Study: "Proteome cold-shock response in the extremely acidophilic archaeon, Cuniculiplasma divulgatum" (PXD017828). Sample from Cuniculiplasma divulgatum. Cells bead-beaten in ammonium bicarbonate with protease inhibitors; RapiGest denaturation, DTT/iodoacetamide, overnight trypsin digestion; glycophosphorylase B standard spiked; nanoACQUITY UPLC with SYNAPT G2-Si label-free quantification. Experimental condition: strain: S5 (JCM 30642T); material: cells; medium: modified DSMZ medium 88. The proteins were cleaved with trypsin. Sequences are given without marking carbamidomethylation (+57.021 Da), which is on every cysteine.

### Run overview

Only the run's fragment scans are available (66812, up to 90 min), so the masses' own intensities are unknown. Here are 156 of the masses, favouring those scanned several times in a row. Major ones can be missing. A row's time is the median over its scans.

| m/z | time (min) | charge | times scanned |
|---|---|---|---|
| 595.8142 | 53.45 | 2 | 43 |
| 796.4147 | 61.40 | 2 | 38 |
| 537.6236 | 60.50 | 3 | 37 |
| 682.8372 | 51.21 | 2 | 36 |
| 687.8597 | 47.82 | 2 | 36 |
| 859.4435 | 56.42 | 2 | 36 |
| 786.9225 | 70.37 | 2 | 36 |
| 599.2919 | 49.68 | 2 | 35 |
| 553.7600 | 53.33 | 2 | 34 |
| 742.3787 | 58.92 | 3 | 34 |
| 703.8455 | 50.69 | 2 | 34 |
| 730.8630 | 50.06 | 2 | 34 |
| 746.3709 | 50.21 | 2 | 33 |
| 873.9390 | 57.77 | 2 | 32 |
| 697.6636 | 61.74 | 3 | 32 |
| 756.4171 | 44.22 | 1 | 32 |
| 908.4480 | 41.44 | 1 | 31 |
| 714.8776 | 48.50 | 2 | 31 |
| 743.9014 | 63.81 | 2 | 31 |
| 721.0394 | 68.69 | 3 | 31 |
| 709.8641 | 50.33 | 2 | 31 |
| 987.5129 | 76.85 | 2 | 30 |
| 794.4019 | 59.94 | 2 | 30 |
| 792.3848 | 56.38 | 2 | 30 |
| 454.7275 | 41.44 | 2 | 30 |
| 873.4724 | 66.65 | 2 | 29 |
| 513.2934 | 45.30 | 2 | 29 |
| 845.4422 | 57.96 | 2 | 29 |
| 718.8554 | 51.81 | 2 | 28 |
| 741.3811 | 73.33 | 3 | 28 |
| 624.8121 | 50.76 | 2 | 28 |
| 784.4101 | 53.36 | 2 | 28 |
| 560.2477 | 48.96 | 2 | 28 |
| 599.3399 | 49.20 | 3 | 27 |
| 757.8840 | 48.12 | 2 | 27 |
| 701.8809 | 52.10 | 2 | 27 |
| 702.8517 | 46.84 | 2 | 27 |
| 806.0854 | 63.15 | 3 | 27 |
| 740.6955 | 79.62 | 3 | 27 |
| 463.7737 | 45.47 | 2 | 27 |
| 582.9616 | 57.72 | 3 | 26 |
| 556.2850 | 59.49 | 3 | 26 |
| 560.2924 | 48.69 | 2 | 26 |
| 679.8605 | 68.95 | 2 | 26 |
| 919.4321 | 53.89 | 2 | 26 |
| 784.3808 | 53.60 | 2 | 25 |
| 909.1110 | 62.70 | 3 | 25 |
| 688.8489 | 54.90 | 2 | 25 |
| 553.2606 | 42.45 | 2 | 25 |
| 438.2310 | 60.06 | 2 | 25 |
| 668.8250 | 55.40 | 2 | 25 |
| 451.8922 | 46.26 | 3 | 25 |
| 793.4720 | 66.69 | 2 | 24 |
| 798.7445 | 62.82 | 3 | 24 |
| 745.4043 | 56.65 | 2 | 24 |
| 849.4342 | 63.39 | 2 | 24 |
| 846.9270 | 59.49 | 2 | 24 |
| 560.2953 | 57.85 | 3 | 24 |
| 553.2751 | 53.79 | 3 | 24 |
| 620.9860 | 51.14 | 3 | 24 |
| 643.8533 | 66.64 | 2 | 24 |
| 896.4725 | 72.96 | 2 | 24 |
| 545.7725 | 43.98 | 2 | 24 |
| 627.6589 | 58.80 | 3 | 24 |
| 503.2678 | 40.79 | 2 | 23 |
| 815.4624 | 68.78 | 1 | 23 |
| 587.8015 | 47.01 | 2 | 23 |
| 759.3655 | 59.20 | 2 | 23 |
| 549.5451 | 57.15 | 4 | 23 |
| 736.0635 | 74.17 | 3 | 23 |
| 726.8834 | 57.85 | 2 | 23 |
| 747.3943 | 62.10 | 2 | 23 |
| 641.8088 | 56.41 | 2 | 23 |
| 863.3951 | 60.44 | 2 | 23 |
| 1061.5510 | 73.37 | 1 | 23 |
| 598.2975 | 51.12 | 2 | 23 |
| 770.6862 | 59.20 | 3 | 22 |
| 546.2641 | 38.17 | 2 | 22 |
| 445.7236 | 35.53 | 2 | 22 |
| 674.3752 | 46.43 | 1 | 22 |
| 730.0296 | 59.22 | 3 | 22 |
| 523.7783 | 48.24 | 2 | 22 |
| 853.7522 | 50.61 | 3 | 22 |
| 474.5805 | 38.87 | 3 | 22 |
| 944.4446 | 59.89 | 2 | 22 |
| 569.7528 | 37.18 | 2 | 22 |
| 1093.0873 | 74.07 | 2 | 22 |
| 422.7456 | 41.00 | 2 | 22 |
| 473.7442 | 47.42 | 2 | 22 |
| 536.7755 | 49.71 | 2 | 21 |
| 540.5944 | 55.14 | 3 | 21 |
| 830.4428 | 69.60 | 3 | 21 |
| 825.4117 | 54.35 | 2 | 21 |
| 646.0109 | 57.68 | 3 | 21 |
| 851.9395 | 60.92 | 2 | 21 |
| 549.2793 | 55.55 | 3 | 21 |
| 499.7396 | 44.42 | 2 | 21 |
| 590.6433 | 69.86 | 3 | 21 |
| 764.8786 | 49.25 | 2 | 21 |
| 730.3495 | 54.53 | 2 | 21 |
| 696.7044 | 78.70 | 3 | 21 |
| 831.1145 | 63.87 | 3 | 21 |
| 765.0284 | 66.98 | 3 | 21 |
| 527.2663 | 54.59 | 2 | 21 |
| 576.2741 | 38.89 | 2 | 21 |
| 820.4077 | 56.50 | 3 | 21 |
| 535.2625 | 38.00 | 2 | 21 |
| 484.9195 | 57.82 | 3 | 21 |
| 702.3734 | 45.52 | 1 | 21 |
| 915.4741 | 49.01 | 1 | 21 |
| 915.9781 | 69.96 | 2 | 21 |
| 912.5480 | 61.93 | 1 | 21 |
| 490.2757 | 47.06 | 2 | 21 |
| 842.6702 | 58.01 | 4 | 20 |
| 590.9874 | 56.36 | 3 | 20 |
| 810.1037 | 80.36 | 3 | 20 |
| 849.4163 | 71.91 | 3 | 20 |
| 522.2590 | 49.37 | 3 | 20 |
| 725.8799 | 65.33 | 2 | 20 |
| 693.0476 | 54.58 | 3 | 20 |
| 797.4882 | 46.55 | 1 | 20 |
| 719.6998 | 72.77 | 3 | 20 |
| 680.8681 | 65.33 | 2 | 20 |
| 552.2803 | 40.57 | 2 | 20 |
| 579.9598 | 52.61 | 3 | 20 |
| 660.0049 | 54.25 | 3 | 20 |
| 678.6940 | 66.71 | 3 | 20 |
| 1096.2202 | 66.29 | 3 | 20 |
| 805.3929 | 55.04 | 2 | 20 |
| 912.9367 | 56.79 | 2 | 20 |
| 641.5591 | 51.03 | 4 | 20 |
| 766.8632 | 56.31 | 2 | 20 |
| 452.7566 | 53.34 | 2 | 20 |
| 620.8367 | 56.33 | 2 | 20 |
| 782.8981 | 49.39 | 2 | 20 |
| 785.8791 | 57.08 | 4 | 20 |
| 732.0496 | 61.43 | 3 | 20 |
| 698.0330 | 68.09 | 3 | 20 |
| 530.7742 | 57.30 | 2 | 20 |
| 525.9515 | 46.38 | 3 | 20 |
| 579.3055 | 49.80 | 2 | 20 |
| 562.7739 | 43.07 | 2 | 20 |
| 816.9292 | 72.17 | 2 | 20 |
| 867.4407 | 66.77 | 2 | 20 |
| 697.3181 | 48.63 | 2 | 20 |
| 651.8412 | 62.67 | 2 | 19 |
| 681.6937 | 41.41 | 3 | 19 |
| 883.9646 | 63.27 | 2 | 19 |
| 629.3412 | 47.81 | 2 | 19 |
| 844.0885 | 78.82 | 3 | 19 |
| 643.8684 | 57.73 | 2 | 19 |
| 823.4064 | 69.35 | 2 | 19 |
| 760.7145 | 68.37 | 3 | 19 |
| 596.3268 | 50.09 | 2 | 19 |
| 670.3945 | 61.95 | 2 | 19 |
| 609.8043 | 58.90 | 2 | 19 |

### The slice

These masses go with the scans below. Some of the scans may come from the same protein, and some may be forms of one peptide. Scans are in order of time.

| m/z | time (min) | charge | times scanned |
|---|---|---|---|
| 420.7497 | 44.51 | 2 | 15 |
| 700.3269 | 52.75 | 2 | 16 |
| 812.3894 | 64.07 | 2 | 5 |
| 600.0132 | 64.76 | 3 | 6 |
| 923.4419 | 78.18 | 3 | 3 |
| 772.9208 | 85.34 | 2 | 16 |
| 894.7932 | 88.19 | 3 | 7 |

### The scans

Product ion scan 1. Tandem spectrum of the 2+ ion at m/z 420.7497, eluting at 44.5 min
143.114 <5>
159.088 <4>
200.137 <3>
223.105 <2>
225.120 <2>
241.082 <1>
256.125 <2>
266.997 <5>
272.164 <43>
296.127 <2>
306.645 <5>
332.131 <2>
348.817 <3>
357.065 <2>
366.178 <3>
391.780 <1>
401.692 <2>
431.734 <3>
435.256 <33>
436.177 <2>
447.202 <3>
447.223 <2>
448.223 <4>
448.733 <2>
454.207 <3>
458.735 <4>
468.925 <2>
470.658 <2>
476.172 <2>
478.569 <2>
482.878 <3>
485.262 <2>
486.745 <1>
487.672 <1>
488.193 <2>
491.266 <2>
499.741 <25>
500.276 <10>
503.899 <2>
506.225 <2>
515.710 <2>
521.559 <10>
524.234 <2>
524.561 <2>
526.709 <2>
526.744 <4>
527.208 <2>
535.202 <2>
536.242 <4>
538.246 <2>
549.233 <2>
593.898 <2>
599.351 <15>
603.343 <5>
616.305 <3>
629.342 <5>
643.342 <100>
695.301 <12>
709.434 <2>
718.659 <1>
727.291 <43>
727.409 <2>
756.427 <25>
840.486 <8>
Identified fragments:
m/z 500.276: y4
m/z 599.351: y5 +V
m/z 727.409: y6 +Q
m/z 225.120: b2-NH3
Suggested sequence: IQVPLDR
Certainty: 0.90
Protein: Uncharacterized protein (CPM_1305, A0A1N5VC02)

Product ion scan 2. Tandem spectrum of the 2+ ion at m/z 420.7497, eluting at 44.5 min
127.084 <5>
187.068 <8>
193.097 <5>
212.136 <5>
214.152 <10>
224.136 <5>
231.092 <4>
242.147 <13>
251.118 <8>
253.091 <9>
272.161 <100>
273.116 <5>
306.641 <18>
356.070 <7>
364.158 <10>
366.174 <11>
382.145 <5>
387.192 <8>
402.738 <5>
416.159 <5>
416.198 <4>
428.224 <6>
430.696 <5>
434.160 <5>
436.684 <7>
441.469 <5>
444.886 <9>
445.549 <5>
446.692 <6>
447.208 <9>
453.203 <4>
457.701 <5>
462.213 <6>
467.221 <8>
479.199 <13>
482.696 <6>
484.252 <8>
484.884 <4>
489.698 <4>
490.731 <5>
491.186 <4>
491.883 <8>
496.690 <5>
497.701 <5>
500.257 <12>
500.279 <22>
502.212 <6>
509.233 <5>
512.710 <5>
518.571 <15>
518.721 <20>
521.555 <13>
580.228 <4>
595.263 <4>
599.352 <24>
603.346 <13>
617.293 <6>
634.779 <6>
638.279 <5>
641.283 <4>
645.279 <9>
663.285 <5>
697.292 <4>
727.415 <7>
Same precursor as scan 1 and at about the same time. The peaks in common include that scan's y4, y5 and y6.
Identified fragments:
m/z 500.279: y4
m/z 599.352: y5 +V
m/z 727.415: y6 +Q
m/z 242.147: b2 +IQ
m/z 273.116: y2-NH3
m/z 224.136: b2-H2O
m/z 214.152: a2
Suggested sequence: IQVPLDR
Certainty: 0.90
Protein: Uncharacterized protein (CPM_1305, A0A1N5VC02)

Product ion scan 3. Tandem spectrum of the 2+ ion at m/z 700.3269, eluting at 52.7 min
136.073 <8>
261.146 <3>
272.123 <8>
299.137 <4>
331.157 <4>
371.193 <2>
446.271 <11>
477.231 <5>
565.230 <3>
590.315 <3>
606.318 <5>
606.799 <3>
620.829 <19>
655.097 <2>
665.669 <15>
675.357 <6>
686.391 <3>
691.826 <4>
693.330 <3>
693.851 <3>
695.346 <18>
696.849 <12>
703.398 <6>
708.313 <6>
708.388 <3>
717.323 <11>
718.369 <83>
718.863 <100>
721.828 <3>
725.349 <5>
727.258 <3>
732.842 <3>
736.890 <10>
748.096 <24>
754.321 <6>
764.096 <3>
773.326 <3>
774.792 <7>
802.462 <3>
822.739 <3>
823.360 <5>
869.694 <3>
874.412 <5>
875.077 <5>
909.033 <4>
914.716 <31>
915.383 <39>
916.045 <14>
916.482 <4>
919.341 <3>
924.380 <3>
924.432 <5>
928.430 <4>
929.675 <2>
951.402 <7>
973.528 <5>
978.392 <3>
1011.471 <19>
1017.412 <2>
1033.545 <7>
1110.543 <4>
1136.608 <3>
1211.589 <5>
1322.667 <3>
Identified fragments:
m/z 754.321: y6
m/z 924.432: y8 +GL
m/z 1011.471: y9 +S
m/z 1110.543: y10 +V
m/z 1211.589: y11 +T
m/z 272.123: b3-H2O
m/z 371.193: b4-H2O
m/z 691.826: prec-NH3^2
Suggested sequence: STTVSGLFDDTEK
Certainty: 0.90
Protein: Uncharacterized protein (CPM_1305, A0A1N5VC02)

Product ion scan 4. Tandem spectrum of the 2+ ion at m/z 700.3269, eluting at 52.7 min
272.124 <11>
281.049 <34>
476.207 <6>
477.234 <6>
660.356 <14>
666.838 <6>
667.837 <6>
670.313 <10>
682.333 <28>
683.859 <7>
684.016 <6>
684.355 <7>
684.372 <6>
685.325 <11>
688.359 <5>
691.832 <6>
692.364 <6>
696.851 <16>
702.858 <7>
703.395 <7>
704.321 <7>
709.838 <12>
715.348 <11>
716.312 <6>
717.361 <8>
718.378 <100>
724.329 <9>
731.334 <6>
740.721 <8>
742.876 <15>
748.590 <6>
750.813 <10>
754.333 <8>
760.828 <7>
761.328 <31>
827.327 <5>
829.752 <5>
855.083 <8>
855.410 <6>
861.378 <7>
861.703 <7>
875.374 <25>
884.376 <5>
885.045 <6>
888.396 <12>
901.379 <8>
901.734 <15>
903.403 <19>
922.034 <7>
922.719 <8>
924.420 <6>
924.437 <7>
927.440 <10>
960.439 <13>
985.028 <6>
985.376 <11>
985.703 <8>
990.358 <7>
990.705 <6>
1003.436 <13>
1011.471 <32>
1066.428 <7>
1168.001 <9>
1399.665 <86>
Same precursor as scan 3 and at about the same time. Recurring here: that scan's y6, y8 and y9.
Identified fragments:
m/z 754.333: y6
m/z 924.437: y8 +GL
m/z 1011.471: y9 +S
m/z 272.124: b3-H2O
m/z 691.832: prec-NH3^2
m/z 1399.665: prec
Suggested sequence: STTVSGLFDDTEK
Certainty: 0.90
Protein: Uncharacterized protein (CPM_1305, A0A1N5VC02)

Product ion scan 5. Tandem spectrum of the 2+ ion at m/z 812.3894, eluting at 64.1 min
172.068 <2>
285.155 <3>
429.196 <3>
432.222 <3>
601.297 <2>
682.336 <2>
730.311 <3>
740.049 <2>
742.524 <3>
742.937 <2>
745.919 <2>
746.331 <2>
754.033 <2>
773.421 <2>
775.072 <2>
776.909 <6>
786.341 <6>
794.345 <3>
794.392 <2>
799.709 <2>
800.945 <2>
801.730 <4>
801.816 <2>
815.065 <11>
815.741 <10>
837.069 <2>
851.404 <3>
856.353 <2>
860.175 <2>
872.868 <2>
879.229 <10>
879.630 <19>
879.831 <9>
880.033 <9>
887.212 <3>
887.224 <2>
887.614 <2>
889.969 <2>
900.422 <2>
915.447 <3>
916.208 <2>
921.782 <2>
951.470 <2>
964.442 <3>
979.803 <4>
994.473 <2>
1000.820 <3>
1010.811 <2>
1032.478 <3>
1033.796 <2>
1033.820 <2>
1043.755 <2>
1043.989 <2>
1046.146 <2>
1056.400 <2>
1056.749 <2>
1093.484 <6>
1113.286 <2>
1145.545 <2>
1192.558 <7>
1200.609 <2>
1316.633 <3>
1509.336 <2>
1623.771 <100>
Identified fragments:
m/z 746.331: y7
m/z 964.442: y9 +FA
m/z 1093.484: y10 +E
m/z 1192.558: y11 +V
m/z 172.068: b2 +GN
m/z 285.155: b3 +L
m/z 432.222: b4 +F
m/z 1623.771: prec
Suggested sequence: GNLFVEFADPDSNAK
Certainty: 0.90
Protein: Uncharacterized protein (CPM_1305, A0A1N5VC02)

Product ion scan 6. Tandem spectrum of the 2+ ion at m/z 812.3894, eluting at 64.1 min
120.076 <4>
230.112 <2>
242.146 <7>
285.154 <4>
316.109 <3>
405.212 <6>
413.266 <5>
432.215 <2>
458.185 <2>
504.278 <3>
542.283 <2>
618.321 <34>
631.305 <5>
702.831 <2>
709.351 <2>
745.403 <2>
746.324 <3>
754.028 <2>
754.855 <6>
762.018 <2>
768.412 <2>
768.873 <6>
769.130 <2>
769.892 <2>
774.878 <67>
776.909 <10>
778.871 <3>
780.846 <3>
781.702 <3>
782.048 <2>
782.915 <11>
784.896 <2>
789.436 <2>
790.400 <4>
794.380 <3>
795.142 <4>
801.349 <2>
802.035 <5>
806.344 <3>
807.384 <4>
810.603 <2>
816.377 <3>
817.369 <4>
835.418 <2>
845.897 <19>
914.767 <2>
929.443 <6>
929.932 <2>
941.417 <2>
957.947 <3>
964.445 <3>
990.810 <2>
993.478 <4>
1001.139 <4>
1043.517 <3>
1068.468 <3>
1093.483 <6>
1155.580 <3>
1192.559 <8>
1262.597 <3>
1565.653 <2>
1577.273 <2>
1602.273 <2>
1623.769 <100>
Same precursor as scan 5 and at about the same time. Shared peaks include scan 5's b3, y7, y9, y10 and y11.
Identified fragments:
m/z 631.305: y6
m/z 746.324: y7 +D
m/z 817.369: y8 +A
m/z 964.445: y9 +F
m/z 1093.483: y10 +E
m/z 1192.559: y11 +V
m/z 285.154: b3 +GNL
m/z 993.478: b9
m/z 774.878: y14-H2O^2
m/z 1623.769: prec
Suggested sequence: GNLFVEFADPDSNAK
Certainty: 0.99
Protein: Uncharacterized protein (CPM_1305, A0A1N5VC02)

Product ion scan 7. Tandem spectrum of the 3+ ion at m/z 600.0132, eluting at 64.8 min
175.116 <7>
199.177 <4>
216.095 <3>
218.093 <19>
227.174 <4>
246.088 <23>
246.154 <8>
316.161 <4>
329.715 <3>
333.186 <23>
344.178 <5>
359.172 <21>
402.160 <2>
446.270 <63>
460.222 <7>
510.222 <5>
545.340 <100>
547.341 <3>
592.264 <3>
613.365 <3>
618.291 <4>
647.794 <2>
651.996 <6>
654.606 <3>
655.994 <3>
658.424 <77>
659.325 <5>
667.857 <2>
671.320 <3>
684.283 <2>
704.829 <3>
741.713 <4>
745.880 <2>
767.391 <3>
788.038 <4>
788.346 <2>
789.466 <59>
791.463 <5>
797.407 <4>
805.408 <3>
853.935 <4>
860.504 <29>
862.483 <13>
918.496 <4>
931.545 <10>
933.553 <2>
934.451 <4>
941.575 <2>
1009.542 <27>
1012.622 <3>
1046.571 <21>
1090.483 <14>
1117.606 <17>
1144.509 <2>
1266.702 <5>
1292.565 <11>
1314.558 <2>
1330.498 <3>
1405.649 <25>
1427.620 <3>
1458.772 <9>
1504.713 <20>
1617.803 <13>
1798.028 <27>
Identified fragments:
m/z 175.116: y1 +R
m/z 613.365: y5
m/z 941.575: y8 +SLK
m/z 1012.622: y9 +A
m/z 1458.772: y15
m/z 227.174: b2 +LL
m/z 199.177: a2
m/z 1798.028: prec
Suggested sequence: LLIGGGSGMASLKPLIDR
Certainty: 0.90
Protein: Dihydroorotate dehydrogenase electron transfer subunit (CSP5_0765, A0A1N5U0M5)

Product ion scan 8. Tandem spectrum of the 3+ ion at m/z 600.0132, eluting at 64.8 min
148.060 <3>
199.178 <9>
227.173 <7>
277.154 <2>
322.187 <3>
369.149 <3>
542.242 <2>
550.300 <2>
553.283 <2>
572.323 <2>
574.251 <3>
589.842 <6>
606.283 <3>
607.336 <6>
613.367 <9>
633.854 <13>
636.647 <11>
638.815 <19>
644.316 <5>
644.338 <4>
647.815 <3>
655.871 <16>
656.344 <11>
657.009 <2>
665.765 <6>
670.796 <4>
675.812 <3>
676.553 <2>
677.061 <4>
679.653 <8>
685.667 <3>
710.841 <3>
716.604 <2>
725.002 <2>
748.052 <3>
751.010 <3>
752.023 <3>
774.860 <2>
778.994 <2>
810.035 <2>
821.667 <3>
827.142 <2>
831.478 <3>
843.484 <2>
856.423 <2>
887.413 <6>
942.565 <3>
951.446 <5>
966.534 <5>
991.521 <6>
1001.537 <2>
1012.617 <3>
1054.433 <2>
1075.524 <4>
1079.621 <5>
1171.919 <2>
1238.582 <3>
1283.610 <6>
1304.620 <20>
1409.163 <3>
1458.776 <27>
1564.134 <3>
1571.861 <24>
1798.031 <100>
The same precursor as scan 7 and at about the same time. Shared peaks include that scan's b2, y5, y9 and y15.
Identified fragments:
m/z 613.367: y5
m/z 1012.617: y9
m/z 1458.776: y15
m/z 1571.861: y16 +I
m/z 227.173: b2 +LL
m/z 1798.031: prec
Suggested sequence: LLIGGGSGMASLKPLIDR
Certainty: 0.90
Protein: Dihydroorotate dehydrogenase electron transfer subunit (CSP5_0765, A0A1N5U0M5)

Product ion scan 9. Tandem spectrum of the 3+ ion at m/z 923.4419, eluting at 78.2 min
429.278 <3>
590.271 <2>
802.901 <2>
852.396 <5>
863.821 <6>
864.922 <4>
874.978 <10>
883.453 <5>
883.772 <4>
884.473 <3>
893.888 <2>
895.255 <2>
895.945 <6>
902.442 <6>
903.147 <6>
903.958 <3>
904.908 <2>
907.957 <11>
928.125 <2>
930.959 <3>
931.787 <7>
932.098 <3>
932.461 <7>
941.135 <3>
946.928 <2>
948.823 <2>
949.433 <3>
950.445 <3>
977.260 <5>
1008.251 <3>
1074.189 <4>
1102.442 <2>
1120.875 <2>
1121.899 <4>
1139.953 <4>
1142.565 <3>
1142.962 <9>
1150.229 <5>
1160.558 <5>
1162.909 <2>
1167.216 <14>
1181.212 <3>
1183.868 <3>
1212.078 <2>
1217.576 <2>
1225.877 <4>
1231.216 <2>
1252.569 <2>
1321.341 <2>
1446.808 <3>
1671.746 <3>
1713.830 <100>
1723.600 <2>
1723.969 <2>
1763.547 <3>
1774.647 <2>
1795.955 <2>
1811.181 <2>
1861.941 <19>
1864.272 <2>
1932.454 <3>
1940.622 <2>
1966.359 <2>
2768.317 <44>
Identified fragments:
m/z 590.271: y5
m/z 852.396: y7 +YV
m/z 1671.746: y14
m/z 884.473: b9
m/z 2768.317: prec
Suggested sequence: GIVTDGIEVVNPEDFSMIYVCGPEK
Certainty: 0.60
Could also be: something else, probability 0.40
Protein: Dihydroorotate dehydrogenase electron transfer subunit (CSP5_0765, A0A1N5U0M5), if the peptide is right

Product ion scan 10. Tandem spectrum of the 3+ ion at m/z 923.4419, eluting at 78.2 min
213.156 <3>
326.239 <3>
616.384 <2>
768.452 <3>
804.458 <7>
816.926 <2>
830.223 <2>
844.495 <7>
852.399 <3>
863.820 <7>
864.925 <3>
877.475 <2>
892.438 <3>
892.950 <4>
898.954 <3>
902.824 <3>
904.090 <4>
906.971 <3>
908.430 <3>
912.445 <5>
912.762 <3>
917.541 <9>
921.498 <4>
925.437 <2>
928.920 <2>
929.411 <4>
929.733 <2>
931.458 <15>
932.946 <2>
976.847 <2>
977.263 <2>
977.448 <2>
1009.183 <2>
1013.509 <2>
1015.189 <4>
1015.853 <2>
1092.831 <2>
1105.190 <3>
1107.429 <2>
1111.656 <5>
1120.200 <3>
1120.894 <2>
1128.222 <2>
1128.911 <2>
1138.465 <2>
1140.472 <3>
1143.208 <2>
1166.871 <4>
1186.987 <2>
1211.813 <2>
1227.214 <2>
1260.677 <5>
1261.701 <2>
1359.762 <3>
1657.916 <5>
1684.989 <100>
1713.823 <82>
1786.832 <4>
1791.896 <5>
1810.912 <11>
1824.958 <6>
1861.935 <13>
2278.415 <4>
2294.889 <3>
Identified fragments:
m/z 852.399: y7
m/z 1786.832: b17-NH3
Suggested sequence: GIVTDGIEVVNPEDFSMIYVCGPEK
Certainty: 0.60
Could also be: something else, probability 0.40
Protein: Dihydroorotate dehydrogenase electron transfer subunit (CSP5_0765, A0A1N5U0M5), if the peptide is right

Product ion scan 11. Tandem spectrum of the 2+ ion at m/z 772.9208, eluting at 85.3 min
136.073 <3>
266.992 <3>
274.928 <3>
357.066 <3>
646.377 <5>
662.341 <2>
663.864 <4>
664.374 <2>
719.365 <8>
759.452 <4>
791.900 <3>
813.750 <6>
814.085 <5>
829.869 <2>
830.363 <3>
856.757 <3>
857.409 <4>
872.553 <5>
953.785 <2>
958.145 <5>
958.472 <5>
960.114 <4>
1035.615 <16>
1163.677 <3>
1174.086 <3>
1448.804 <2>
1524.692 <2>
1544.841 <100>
Identified fragments:
m/z 646.377: y6
m/z 759.452: y7 +L
m/z 872.553: y8 +L
m/z 1035.615: y9 +Y
m/z 1163.677: y10 +Q
m/z 663.864: y11^2 +Y
m/z 1544.841: prec
m/z 136.073: immonium Y
Suggested sequence: AFYQYLLDAIISK
Certainty: 0.99
Protein: Uncharacterized protein (CPM_1305, A0A1N5VC02)

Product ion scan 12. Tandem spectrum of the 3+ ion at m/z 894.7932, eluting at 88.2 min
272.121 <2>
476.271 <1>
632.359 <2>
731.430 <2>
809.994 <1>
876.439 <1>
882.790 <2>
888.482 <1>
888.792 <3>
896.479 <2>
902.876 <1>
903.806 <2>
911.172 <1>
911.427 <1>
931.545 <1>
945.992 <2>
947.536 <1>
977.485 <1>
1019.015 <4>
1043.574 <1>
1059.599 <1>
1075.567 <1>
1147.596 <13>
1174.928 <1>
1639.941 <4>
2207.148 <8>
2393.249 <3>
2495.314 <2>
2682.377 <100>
Identified fragments:
m/z 476.271: y4
m/z 632.359: y6 +GV
m/z 731.430: y7 +V
m/z 931.545: y9 +SL
m/z 1059.599: y10 +Q
m/z 1019.015: y18^2
m/z 1075.567: y19^2 +L
m/z 2393.249: y22 +VSG
m/z 2207.148: b21
m/z 1147.596: b22^2 +S
m/z 272.121: b3-H2O
m/z 911.427: b17-NH3^2
m/z 888.792: prec-H2O^3
m/z 2682.377: prec
Suggested sequence: STTVSGLFDDTEKEIQSLVGVSLEK
Certainty: 0.90
Protein: Uncharacterized protein (CPM_1305, A0A1N5VC02)

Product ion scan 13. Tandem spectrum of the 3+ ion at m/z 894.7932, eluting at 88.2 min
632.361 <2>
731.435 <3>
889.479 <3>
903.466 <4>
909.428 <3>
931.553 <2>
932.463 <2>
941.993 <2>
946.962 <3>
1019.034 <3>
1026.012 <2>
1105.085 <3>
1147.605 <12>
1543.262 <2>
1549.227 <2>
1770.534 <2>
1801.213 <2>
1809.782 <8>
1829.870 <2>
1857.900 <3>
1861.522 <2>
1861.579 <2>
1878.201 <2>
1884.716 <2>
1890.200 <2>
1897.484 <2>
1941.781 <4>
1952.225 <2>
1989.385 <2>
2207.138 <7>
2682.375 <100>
The same precursor as scan 12 and at about the same time. Recurring here: that scan's b21, y6, y7, y9 and y18^2.
Identified fragments:
m/z 632.361: y6
m/z 731.435: y7 +V
m/z 931.553: y9 +SL
m/z 1019.034: y18^2
m/z 1147.605: y21^2 +SGL
m/z 1026.012: b19^2
m/z 2207.138: b21 +GV
Suggested sequence: STTVSGLFDDTEKEIQSLVGVSLEK
Certainty: 0.90
Protein: Uncharacterized protein (CPM_1305, A0A1N5VC02)

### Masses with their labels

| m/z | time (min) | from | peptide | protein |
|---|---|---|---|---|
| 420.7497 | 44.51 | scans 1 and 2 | IQVPLDR | Uncharacterized protein (A0A1N5VC02) |
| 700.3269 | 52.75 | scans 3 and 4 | STTVSGLFDDTEK | Uncharacterized protein (A0A1N5VC02) |
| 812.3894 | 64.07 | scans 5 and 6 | GNLFVEFADPDSNAK | Uncharacterized protein (A0A1N5VC02) |
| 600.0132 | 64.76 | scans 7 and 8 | LLIGGGSGMASLKPLIDR | Dihydroorotate dehydrogenase electron transfer subunit (A0A1N5U0M5) |
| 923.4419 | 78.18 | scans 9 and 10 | GIVTDGIEVVNPEDFSMIYVCGPEK (uncertain) | Dihydroorotate dehydrogenase electron transfer subunit (A0A1N5U0M5), if the peptide is right |
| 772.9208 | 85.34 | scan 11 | AFYQYLLDAIISK | Uncharacterized protein (A0A1N5VC02) |
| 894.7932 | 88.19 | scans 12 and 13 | STTVSGLFDDTEKEIQSLVGVSLEK | Uncharacterized protein (A0A1N5VC02) |

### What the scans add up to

- Scans 1, 2, 3, 4, 5, 6, 11, 12 and 13: 5 peptides of Uncharacterized protein (CPM_1305, A0A1N5VC02). These scans cover residues 15-27, 67-91, 221-235 and 277-283 of its 373 residues.